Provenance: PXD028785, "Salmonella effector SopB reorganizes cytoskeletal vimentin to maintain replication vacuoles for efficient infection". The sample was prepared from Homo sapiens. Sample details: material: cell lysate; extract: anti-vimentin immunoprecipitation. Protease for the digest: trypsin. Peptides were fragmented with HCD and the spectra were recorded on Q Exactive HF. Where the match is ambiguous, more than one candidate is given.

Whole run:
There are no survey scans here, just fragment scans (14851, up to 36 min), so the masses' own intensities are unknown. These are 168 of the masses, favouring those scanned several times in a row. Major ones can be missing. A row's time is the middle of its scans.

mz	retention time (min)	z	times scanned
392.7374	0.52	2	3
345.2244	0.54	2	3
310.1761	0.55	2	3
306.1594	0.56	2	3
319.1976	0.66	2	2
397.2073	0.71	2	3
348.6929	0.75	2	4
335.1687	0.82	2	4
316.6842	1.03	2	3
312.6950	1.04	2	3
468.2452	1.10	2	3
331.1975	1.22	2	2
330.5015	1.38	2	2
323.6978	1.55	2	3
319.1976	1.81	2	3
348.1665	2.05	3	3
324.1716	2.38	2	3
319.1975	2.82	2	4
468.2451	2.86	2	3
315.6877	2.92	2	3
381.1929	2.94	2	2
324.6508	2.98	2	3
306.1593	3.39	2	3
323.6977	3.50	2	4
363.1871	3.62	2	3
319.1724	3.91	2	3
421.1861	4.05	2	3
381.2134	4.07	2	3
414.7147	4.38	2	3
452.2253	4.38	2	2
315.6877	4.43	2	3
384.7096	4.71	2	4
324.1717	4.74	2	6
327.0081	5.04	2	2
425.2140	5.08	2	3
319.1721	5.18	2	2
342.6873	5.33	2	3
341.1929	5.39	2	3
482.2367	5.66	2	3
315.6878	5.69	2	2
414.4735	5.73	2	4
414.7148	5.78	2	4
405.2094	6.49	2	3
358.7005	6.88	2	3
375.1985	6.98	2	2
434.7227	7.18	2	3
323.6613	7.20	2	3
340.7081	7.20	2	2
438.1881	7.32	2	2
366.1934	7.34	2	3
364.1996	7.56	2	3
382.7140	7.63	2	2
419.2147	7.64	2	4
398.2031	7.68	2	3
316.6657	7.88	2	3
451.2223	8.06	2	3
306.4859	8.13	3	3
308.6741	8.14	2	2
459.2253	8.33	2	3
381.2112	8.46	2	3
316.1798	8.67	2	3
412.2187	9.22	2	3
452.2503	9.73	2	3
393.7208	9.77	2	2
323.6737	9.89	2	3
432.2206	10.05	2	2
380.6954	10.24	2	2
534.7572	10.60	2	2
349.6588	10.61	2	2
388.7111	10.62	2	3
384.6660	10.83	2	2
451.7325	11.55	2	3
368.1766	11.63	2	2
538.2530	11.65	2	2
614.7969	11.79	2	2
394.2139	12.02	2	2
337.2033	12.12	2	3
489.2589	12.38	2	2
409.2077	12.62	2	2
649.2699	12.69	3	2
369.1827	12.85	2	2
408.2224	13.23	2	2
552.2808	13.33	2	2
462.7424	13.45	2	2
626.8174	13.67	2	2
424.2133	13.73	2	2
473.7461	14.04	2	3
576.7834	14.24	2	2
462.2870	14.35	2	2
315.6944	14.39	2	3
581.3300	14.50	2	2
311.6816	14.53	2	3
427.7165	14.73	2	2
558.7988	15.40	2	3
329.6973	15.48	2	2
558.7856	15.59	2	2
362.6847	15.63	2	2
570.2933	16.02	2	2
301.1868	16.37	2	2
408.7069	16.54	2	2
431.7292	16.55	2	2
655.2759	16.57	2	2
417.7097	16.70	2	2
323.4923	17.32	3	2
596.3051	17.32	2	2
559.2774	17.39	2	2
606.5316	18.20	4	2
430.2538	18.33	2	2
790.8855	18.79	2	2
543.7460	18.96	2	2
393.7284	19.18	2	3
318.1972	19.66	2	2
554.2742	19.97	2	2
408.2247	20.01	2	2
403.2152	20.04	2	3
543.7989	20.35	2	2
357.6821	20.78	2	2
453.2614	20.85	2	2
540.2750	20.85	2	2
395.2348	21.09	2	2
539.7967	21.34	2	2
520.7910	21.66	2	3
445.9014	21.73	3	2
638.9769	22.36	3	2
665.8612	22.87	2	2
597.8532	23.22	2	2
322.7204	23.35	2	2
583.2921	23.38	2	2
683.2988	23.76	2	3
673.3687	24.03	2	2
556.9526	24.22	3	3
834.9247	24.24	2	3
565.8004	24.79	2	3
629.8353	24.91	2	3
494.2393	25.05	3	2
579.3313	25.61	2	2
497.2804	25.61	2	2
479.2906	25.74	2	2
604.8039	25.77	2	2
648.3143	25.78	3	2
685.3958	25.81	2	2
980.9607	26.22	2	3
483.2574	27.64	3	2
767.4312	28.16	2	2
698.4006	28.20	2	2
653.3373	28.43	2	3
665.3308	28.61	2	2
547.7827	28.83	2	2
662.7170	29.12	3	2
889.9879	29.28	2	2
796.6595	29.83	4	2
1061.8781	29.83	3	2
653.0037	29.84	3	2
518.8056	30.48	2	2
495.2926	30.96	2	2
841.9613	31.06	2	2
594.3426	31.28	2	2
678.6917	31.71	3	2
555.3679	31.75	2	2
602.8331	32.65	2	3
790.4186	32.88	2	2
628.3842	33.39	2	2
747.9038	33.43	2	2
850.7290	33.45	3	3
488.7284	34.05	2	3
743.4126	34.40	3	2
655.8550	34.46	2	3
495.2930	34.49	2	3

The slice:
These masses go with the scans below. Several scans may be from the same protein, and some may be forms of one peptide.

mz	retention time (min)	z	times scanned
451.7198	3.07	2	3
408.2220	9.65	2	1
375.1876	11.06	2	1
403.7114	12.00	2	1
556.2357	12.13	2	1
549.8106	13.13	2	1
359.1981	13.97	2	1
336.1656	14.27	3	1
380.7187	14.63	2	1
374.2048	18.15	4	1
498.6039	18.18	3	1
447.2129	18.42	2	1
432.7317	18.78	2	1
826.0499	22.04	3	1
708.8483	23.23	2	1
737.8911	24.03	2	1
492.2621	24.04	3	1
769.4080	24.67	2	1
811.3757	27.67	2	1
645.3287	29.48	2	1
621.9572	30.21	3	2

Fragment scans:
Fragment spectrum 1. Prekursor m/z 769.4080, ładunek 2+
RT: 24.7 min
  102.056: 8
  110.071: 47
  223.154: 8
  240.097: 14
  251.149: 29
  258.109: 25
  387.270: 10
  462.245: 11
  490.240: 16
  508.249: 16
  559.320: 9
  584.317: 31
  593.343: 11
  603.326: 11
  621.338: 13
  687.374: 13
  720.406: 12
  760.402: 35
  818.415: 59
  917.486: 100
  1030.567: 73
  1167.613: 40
Interpreted peaks: y3 +VIR = 387.270, y5 +GD = 559.320, y6 +Q = 687.374, y7 +M = 818.415, y8 +V = 917.486, y9 +L = 1030.567, y10 +H = 1167.613, y10 2+ = 584.317, b2 +EQ = 258.109, b4 +LH = 508.249, b5 +L = 621.338, b6 +V = 720.406, b2-H2O = 240.097, b4-H2O = 490.240, b5-H2O = 603.326, a1 = 102.056, a5 = 593.343, precursor-H2O 2+ = 760.402, int LH-CO = 223.154, int LH = 251.149, immonium H = 110.071
Leading candidate: EQLHLVMQGDVIR (very strong, 99%)

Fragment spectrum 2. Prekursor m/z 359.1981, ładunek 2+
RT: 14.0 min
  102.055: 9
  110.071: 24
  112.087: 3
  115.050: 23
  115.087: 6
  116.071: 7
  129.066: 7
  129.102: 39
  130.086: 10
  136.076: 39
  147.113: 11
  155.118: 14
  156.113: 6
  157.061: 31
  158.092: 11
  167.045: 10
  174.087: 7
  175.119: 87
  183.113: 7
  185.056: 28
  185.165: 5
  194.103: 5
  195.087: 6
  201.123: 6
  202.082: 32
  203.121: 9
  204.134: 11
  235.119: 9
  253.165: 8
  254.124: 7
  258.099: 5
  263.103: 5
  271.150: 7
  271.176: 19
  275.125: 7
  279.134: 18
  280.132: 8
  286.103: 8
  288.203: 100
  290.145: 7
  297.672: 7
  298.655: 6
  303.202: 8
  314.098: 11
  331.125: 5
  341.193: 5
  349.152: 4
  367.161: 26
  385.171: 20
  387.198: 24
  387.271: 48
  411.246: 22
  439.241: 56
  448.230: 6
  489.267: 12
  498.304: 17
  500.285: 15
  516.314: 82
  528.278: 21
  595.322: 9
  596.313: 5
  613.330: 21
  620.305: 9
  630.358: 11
Interpreted peaks: -
Leading candidate: no peptide assigned

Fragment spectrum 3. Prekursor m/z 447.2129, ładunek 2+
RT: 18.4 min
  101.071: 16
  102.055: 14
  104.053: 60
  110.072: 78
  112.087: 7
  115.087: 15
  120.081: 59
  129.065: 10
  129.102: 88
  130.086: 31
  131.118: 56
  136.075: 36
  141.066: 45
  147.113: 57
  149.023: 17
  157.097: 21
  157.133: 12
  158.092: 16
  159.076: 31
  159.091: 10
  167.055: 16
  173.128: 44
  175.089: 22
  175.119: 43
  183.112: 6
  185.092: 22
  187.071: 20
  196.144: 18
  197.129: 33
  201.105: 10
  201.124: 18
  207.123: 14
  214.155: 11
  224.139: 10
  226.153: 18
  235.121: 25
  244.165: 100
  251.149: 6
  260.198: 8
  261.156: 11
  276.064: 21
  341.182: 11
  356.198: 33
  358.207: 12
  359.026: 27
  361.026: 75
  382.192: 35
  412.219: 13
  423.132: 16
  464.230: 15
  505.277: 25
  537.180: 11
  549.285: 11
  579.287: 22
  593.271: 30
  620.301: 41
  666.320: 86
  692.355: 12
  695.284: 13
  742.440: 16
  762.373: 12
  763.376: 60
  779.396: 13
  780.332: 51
Interpreted peaks: y1 +K = 147.113, y2 +P = 244.165, y3 +N = 358.207, y4 +F = 505.277, y5 +D = 620.301, y6 +C(cam) = 780.332, y1-H2O = 129.102, y1-NH3 = 130.086, y2-H2O = 226.153, y3-NH3 = 341.182, int C(cam)DF = 423.132, immonium F = 120.081
Leading candidate: LC(cam)DFNPK (very strong, 99%)

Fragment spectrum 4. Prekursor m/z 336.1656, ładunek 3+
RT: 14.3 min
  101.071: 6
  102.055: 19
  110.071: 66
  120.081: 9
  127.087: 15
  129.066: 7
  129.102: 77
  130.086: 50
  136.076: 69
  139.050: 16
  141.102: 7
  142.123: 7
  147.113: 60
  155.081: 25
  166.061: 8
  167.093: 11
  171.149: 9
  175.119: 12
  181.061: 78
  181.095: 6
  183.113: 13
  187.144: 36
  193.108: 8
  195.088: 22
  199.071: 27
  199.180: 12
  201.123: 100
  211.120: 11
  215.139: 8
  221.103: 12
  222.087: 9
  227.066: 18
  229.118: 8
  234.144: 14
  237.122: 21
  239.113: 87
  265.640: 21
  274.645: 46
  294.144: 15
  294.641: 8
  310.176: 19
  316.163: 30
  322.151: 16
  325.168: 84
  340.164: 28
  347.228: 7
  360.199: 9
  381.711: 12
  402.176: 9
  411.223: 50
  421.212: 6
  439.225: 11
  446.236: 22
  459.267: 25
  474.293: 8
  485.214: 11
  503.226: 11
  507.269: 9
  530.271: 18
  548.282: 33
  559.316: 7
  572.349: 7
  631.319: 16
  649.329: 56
Interpreted peaks: y1 +K = 147.113, y2 +Y = 310.176, y3 +T = 411.223, y4 +H = 548.282, y4 2+ = 274.645, y5 +T = 649.329, y5 2+ = 325.168, y6 2+ +I = 381.711, y7 2+ +D = 439.225, y1-H2O = 129.102, y1-NH3 = 130.086, y4-H2O = 530.271, y4-H2O 2+ = 265.640, y5-H2O = 631.319, y5-H2O 2+ = 316.163, b2-H2O = 227.066, a1 = 102.055, int IT-CO = 187.144, int DI-CO = 201.123, int TH-CO = 211.120, int IT = 215.139, int TH-H2O = 221.103, int DI = 229.118, int TH = 239.113, int THT-H2O = 322.151, int THT = 340.164, int HTY = 402.176, int THTY = 503.226, immonium H = 110.071, immonium Y = 136.076
Leading candidate: EDITHTYK (very strong, 99%)

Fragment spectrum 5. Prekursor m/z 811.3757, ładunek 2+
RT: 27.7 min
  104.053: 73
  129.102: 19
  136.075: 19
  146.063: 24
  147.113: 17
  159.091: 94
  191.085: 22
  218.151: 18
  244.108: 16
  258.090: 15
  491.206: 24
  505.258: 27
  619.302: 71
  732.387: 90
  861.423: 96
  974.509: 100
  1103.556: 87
Interpreted peaks: y1 +K = 147.113, y2 +A = 218.151, y5 +GTE = 505.258, y6 +N = 619.302, y7 +L = 732.387, y8 +E = 861.423, y9 +L = 974.509, y10 +E = 1103.556, y1-H2O = 129.102, b3-H2O = 258.090, a2 = 191.085, int GW = 244.108, immonium M = 104.053, immonium W = 159.091
Leading candidate: MSGGWELELNGTEAK (strong, 90%)

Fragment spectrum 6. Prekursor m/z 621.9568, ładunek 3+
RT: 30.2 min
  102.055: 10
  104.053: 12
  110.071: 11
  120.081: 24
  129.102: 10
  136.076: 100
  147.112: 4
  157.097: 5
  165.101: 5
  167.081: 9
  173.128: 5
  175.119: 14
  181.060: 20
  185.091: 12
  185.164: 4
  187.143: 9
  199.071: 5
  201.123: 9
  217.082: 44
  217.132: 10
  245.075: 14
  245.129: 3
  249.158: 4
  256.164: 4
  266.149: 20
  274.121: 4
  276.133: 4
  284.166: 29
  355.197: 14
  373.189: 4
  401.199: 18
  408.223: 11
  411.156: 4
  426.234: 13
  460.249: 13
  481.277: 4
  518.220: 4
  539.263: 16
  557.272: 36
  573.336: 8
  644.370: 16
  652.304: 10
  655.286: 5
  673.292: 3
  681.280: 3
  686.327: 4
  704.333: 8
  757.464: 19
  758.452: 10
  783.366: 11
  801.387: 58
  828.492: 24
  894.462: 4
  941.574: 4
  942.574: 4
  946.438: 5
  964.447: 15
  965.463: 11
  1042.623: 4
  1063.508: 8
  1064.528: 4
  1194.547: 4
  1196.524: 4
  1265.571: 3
Interpreted peaks: y1 +K = 147.112, y5 = 557.272, y6 +F = 704.333, y7 +P = 801.387, y7 2+ = 401.199, y8 +Y = 964.447, y9 +V = 1063.508, y10 +M = 1194.547, b2 +DE = 245.075, y1-H2O = 129.102, y5-H2O = 539.263, y6-H2O = 686.327, y7-H2O = 783.366, y8-H2O = 946.438, b4-H2O = 411.156, a2 = 217.082, int PS-CO = 157.097, int PS-H2O = 167.081, int PS = 185.091, int PF-CO = 217.132, int PF = 245.129, int AAM = 274.121, int PSVA = 355.197, int VAAM = 373.189, int PSVAA = 426.234, int PFTGD = 518.220, immonium E = 102.055, immonium M = 104.053, immonium H = 110.071, immonium F = 120.081, immonium Y = 136.076
Leading candidate: DEPSVAAMVYPFTGDHK (very strong, 99%)

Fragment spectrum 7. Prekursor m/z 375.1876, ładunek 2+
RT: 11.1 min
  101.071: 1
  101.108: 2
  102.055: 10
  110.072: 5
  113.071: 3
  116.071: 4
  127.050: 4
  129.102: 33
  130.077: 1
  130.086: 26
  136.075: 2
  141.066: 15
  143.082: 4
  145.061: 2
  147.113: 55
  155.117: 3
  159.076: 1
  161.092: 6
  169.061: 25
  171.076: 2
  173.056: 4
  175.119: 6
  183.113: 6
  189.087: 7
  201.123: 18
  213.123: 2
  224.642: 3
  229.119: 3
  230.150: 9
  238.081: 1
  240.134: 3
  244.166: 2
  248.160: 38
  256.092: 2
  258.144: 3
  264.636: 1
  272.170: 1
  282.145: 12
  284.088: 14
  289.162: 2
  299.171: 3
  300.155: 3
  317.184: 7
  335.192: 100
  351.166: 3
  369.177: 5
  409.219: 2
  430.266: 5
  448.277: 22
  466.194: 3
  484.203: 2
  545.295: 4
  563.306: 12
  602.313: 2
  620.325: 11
Interpreted peaks: y1 +K = 147.113, y2 +T = 248.160, y3 +S = 335.192, y4 +L = 448.277, y4 2+ = 224.642, y5 +D = 563.306, y6 +G = 620.325, y1-H2O = 129.102, y1-NH3 = 130.086, y2-H2O = 230.150, y3-H2O = 317.184, y4-H2O = 430.266, y5-H2O = 545.295, y6-H2O = 602.313, b2-H2O = 169.061, b3-H2O = 284.088, b5-H2O = 484.203, a1 = 102.055, a2 = 159.076, int GD-CO = 145.061, int ST-CO = 161.092, int ST-H2O = 171.076, int GD = 173.056, int LS-H2O = 183.113, int ST = 189.087, int LS = 201.123, int DL = 229.119, immonium K = 101.108
Leading candidate: EGDLSTK (very strong, 99%)

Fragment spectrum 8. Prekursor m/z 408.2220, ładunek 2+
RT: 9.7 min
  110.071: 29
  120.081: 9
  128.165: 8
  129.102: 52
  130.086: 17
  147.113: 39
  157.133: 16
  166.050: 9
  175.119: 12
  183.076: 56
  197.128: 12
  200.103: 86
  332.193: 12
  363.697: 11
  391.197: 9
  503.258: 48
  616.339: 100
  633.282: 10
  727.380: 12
Interpreted peaks: y1 +K = 147.113, y3 +GQ = 332.193, y5 +GN = 503.258, y6 +L = 616.339, b2 +AQ = 200.103, y1-H2O = 129.102, y1-NH3 = 130.086, y7-NH3 = 727.380, b2-NH3 = 183.076
Leading candidate: AQLGNGQK (strong, 95%)

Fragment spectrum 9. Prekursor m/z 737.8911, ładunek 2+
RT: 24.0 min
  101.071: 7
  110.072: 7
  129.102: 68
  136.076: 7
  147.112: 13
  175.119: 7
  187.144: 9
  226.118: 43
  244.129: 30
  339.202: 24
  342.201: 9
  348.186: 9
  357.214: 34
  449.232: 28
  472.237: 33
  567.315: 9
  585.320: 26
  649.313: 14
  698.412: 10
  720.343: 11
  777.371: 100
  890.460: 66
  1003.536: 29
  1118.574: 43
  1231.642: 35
Interpreted peaks: y1 +K = 147.112, y4 +GSG = 348.186, y5 +T = 449.232, y7 +AE = 649.313, y8 +A = 720.343, y9 +G = 777.371, y10 +L = 890.460, y11 +I = 1003.536, y12 +D = 1118.574, y13 +L = 1231.642, b2 +DK = 244.129, b3 +L = 357.214, b4 +D = 472.237, b5 +I = 585.320, b6 +L = 698.412, y1-H2O = 129.102, b2-H2O = 226.118, b3-H2O = 339.202, b5-H2O = 567.315, int LDI = 342.201
Leading candidate: DKLDILGAAETGSGK (very strong, 99%)

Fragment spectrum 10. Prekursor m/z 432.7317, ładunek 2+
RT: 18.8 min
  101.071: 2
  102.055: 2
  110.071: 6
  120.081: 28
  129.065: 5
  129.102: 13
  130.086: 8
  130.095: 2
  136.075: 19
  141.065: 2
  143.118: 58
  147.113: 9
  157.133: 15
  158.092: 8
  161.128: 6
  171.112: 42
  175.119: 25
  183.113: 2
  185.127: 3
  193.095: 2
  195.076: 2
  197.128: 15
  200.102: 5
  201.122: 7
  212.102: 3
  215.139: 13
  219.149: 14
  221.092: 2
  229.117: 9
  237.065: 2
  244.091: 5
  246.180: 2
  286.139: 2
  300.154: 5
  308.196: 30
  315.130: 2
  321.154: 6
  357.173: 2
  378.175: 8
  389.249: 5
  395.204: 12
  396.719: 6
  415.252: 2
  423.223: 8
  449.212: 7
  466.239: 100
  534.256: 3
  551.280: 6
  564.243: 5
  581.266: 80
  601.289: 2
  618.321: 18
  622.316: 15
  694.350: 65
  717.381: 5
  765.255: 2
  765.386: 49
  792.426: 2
Interpreted peaks: y1 +R = 175.119, y3 +GY = 395.204, y4 +A = 466.239, y5 +D = 581.266, y6 +I = 694.350, y7 +A = 765.386, b2 +VA = 171.112, y1-NH3 = 158.092, y2-NH3 = 321.154, y3-NH3 = 378.175, y4-NH3 = 449.212, y5-NH3 = 564.243, a2 = 143.118, int AG-CO = 101.071, int AG = 129.065, int AI-CO = 157.133, int AI = 185.127, int GY-CO = 193.095, int ID-CO = 201.122, int GY = 221.092, int ID = 229.117, int DAG = 244.091, int AID = 300.154, int IDAG = 357.173, immonium Y = 136.075
Leading candidate: VAIDAGYR (very strong, 99%)

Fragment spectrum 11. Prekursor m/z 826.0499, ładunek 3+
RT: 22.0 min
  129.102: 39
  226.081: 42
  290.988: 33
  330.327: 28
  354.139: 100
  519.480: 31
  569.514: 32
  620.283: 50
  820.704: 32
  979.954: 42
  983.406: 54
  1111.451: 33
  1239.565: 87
Interpreted peaks: y8 = 983.406, y9 +Q = 1111.451, y10 +K = 1239.565, y10 2+ = 620.283, y16 2+ = 979.954, b2-NH3 = 226.081, b3-NH3 = 354.139
Leading candidate: QNQFYDTQVIKQENESGYER (weak, 60%)

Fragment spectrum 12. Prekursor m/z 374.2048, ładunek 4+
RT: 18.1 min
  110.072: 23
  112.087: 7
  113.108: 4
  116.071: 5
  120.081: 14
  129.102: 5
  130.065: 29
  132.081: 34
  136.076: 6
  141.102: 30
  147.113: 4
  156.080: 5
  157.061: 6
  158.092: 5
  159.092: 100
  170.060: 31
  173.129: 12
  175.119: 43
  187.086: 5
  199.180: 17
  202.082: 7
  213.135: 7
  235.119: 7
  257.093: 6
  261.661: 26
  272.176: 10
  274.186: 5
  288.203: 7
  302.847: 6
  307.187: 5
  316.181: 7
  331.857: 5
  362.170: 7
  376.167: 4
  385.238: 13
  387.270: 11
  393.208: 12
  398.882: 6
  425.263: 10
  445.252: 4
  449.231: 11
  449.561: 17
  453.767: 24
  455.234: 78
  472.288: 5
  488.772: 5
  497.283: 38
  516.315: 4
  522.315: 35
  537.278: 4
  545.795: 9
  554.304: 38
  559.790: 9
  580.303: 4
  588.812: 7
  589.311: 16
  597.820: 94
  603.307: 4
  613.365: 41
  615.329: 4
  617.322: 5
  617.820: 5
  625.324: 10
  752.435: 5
Interpreted peaks: y1 +R = 175.119, y2 +V = 274.186, y3 +L = 387.270, y4 +E = 516.315, y5 +P = 613.365, y5 2+ = 307.187, y6 2+ +R = 385.238, y7 2+ +H = 453.767, y7 3+ = 302.847, y8 2+ +S = 497.283, y8 3+ = 331.857, y9 2+ +N = 554.304, y10 2+ +S = 597.820, y10 3+ = 398.882, y1-NH3 = 158.092, y6-NH3 = 752.435, y7-NH3 2+ = 445.252, y8-NH3 2+ = 488.772, y9-NH3 2+ = 545.795, y10-H2O 2+ = 588.812, y10-NH3 2+ = 589.311, a2 = 272.176, int SN = 202.082, immonium H = 110.072, immonium R-NH3 = 112.087, immonium W = 159.092
Leading candidate: LWSNSHRPELVR (very strong, 99%)

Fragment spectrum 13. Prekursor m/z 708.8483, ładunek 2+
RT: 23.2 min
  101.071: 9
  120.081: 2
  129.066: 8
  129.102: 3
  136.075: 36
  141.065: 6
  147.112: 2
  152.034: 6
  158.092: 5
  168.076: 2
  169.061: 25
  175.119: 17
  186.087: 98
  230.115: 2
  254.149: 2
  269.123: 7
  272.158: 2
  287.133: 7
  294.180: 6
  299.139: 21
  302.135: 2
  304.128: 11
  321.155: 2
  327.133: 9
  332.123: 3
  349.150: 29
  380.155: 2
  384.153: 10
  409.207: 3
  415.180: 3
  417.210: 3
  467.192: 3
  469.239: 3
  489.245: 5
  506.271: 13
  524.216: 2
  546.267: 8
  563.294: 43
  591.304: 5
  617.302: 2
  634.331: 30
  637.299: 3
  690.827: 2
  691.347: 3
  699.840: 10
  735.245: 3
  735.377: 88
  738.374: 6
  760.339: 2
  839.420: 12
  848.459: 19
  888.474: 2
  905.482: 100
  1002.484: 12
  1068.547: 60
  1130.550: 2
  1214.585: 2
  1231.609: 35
Interpreted peaks: -
Leading candidate: unknown

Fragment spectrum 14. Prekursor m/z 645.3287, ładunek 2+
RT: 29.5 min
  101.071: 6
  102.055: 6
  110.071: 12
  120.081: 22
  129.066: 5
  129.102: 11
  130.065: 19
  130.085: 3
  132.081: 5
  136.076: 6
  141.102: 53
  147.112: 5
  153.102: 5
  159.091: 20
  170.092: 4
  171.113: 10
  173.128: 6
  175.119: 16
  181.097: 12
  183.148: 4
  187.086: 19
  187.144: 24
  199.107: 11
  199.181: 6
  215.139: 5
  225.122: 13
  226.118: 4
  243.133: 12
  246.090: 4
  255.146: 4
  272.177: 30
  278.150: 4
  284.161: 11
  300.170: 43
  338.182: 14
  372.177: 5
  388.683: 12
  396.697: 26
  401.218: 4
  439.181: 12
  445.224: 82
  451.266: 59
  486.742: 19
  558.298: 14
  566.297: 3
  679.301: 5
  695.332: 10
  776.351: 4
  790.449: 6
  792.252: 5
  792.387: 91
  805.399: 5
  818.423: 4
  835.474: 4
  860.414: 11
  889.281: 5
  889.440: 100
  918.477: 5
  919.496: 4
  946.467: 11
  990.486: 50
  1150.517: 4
Interpreted peaks: y3 +YRL = 451.266, y4 +D = 566.297, y5 +E = 695.332, y6 +P = 792.387, y6 2+ = 396.697, y7 +P = 889.440, y7 2+ = 445.224, y8 +T = 990.486, b2 +LW = 300.170, b3 +T = 401.218, y8-H2O 2+ = 486.742, a2 = 272.177, int TP-CO = 171.113, int TP-H2O = 181.097, int TP = 199.107, int PPED = 439.181, immonium E = 102.055, immonium Y = 136.076, immonium W = 159.091
Leading candidate: LWTPPEDYRL (very strong, 99%)

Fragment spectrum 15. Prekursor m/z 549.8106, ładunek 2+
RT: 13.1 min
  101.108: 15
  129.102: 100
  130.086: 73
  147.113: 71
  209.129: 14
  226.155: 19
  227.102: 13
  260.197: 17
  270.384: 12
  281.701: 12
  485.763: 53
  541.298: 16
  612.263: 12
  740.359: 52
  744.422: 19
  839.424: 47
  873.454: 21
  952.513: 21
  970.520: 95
Interpreted peaks: y1 +K = 147.113, y2 +L = 260.197, y6 = 744.422, y8 +PE = 970.520, y8 2+ = 485.763, b2 +KP = 226.155, b7 = 839.424, b8 +L = 952.513, y1-H2O = 129.102, y1-NH3 = 130.086, b2-NH3 = 209.129, a1 = 101.108, precursor-NH3 2+ = 541.298, int PE = 227.102
Leading candidate: KPEQVEQLK (very strong, 99%)

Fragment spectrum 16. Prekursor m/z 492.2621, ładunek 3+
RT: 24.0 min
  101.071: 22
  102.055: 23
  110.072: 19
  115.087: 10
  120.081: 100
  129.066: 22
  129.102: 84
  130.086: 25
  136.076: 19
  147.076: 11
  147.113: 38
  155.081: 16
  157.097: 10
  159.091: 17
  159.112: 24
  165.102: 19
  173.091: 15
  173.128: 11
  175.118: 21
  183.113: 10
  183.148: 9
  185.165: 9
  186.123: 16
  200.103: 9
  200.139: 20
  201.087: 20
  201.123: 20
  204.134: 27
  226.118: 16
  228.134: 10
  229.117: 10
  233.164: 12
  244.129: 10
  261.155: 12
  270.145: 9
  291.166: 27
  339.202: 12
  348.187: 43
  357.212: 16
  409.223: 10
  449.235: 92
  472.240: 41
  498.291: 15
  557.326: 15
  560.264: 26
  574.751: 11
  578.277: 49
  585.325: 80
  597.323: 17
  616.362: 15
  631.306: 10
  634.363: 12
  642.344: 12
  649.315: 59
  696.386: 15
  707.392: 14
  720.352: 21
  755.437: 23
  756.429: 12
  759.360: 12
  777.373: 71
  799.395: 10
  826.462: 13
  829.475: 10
Same neutral mass as scan 9, at another charge and at about the same time. Recurring here: that scan's b4, b5, y1, y4, y5, y7, y8 and y9.
Interpreted peaks: y1 +K = 147.113, y2 +G = 204.134, y3 +S = 291.166, y4 +G = 348.187, y5 +T = 449.235, y6 +E = 578.277, y7 +A = 649.315, y8 +A = 720.352, y9 +G = 777.373, b2 +DK = 244.129, b3 +L = 357.212, b4 +D = 472.240, b5 +I = 585.325, b8 +LGA = 826.462, y1-H2O = 129.102, y1-NH3 = 130.086, y2-H2O = 186.123, y6-H2O = 560.264, y7-H2O = 631.306, y9-H2O = 759.360, b2-H2O = 226.118, b3-H2O = 339.202, a5 = 557.326, int GA-CO = 101.071, int GA = 129.066, int AE-CO = 173.091, int GAA = 200.103, int AE = 201.087, int LD-CO = 201.123, int LD = 229.117, immonium E = 102.055
Leading candidate: DKLDILGAAETGSGK (very strong, 99%)

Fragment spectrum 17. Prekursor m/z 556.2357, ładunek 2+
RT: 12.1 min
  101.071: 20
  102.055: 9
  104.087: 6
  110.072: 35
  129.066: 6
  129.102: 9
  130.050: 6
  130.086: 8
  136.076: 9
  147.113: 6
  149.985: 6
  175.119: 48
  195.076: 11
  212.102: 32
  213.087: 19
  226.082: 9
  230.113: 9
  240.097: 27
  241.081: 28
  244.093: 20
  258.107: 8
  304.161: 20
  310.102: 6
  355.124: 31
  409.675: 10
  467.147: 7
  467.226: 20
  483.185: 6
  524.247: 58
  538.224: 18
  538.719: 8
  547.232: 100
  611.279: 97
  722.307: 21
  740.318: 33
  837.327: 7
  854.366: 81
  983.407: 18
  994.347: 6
Interpreted peaks: y1 +R = 175.119, y2 +E = 304.161, y3 +Y = 467.226, y4 +G = 524.247, y5 +S = 611.279, y6 +E = 740.318, y7 +N = 854.366, y8 +E = 983.407, b2 +QE = 258.107, y6-H2O = 722.307, b2-H2O = 240.097, b2-NH3 = 241.081, b3-NH3 = 355.124, b4-H2O = 483.185, a1 = 101.071, a2 = 230.113, precursor-H2O 2+ = 547.232, int EN-H2O = 226.082, int EN = 244.093, immonium E = 102.055, immonium Y = 136.076
Leading candidate: QENESGYER (very strong, 99%)

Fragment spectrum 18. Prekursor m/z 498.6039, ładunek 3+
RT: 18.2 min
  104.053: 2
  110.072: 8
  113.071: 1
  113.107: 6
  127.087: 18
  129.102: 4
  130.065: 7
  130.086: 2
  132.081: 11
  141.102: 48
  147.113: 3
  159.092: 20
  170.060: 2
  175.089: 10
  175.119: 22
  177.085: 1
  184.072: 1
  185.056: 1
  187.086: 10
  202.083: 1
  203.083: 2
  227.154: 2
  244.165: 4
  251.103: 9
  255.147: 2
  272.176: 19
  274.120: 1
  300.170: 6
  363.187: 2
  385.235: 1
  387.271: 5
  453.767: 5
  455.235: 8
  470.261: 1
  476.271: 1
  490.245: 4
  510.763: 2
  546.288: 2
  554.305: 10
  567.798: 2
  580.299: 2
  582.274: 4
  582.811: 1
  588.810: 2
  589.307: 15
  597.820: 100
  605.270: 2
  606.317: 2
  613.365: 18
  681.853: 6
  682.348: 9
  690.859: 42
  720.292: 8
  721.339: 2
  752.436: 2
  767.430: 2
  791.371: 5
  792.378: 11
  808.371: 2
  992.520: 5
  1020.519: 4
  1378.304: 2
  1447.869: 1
The same neutral mass as scan 12, in a different charge state and at about the same time. The peaks in common include scan 12's y1, y3, y5, y6 2+, y7 2+, y9 2+ and y10 2+.
Interpreted peaks: y1 +R = 175.119, y3 +LV = 387.271, y5 +PE = 613.365, y6 2+ +R = 385.235, y7 2+ +H = 453.767, y9 2+ +NS = 554.305, y10 2+ +S = 597.820, y11 2+ +W = 690.859, b2 +LW = 300.170, y6-NH3 = 752.436, y10-H2O 2+ = 588.810, y10-NH3 2+ = 589.307, y11-H2O 2+ = 681.853, y11-NH3 2+ = 682.348, a2 = 272.176, int SN-H2O = 184.072, int SN = 202.083, int WS = 274.120, immonium H = 110.072, immonium W = 159.092
Leading candidate: LWSNSHRPELVR (very strong, 99%)

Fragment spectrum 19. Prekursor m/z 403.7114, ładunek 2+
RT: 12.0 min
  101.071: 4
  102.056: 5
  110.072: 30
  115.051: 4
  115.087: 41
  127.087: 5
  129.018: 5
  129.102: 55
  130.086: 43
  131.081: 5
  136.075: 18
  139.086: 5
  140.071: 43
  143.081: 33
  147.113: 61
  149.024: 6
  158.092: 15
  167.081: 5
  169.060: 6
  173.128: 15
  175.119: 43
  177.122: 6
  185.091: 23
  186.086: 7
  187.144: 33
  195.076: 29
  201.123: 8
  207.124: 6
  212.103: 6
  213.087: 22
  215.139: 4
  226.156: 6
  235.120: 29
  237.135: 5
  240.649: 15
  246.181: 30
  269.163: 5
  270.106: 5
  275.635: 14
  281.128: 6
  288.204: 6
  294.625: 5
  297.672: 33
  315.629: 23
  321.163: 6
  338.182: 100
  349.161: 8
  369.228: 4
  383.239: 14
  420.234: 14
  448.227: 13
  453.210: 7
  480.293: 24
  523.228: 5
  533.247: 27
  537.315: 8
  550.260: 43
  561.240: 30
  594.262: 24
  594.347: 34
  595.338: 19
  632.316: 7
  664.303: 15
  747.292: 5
Interpreted peaks: y1 +K = 147.113, y2 +V = 246.181, b2 +NP = 212.103, b3 +H = 349.161, b5 +PD = 561.240, b5 2+ = 281.128, y1-H2O = 129.102, y1-NH3 = 130.086, y6-NH3 2+ = 338.182, b2-NH3 = 195.076, a3 = 321.163, a5 = 533.247, immonium H = 110.072
Leading candidate: NPHPDVK (moderate, 65%)

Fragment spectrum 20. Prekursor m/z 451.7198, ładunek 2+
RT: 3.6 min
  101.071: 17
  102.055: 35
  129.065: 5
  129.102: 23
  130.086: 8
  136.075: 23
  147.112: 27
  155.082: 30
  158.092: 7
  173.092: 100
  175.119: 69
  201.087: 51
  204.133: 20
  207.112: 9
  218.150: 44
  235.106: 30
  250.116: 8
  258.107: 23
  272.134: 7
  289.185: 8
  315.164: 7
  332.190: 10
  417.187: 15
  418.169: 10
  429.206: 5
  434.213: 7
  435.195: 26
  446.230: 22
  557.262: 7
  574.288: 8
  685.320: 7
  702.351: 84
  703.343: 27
Interpreted peaks: y1 +K = 147.112, y2 +G = 204.133, y3 +Q = 332.190, y4 +N = 446.230, y5 +Q = 574.288, y7 +GA = 702.351, b2 +AE = 201.087, b3 +G = 258.107, y1-H2O = 129.102, y1-NH3 = 130.086, y3-NH3 = 315.164, y4-NH3 = 429.206, y5-NH3 = 557.262, y7-NH3 = 685.320, a2 = 173.092, int GA = 129.065, immonium Q = 101.071, immonium E = 102.055
Leading candidate: AEGAQNQGK (very strong, 99%)

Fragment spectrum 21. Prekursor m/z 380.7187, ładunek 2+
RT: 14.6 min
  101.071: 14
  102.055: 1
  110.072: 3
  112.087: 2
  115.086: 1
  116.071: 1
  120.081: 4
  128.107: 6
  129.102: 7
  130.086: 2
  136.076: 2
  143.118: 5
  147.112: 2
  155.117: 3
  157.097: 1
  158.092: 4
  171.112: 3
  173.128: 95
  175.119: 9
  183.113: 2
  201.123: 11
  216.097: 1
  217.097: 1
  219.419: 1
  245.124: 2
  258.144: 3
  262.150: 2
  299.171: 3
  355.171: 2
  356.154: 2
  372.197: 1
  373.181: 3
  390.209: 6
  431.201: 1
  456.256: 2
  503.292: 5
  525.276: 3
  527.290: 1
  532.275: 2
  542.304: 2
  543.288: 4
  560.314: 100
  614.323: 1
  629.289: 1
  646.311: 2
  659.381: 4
Interpreted peaks: y1 +R = 175.119, y2 +S = 262.150, y3 +Q = 390.209, y4 +L = 503.292, y5 +G = 560.314, y6 +V = 659.381, b2 +TV = 201.123, b3 +G = 258.144, y1-NH3 = 158.092, y2-NH3 = 245.124, y3-H2O = 372.197, y3-NH3 = 373.181, y5-H2O = 542.304, y5-NH3 = 543.288, b2-H2O = 183.113, a2 = 173.128, int VG-CO = 129.102, int GL-CO = 143.118, int VG = 157.097, int GL = 171.112, int QS = 216.097, int GLQ = 299.171, immonium Q = 101.071, immonium R-NH3 = 112.087
Leading candidate: TVGLQSR (very strong, 99%)

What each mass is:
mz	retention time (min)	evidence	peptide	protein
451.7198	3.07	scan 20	AEGAQNQGK	RRBP1
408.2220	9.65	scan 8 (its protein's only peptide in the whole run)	AQLGNGQK	G6PC3 (rests on one peptide)
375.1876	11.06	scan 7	EGDLSTK	TGM2
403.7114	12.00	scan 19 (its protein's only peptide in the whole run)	NPHPDVK (uncertain)	ODAD2, if the peptide is right (rests on one peptide)
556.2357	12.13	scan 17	QENESGYER	HNRNPUL1
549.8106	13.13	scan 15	KPEQVEQLK	NXF1
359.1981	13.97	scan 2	unassigned	-
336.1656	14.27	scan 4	EDITHTYK	TGM2
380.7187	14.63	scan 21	TVGLQSR	HSD17B12
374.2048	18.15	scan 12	LWSNSHRPELVR	AKR1C2
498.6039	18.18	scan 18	LWSNSHRPELVR	AKR1C2
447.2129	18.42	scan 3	LC(cam)DFNPK	CLTA (or a close relative)
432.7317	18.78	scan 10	VAIDAGYR	AKR1B10
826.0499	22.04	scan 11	QNQFYDTQVIKQENESGYER (uncertain)	HNRNPUL1, if the peptide is right
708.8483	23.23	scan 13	unassigned	-
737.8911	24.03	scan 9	DKLDILGAAETGSGK	DDX24
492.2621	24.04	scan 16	DKLDILGAAETGSGK	DDX24
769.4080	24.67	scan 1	EQLHLVMQGDVIR	MYBBP1A
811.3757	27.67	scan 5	MSGGWELELNGTEAK	C1QBP
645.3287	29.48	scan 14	LWTPPEDYRL	MRPL13
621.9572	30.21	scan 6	DEPSVAAMVYPFTGDHK	ACLY

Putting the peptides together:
- Scans 4 and 7: 2 peptides of Protein-glutamine gamma-glutamyltransferase 2 (TGM2, P21980). These scans cover residues 381-387 and 437-444 of its 687 residues.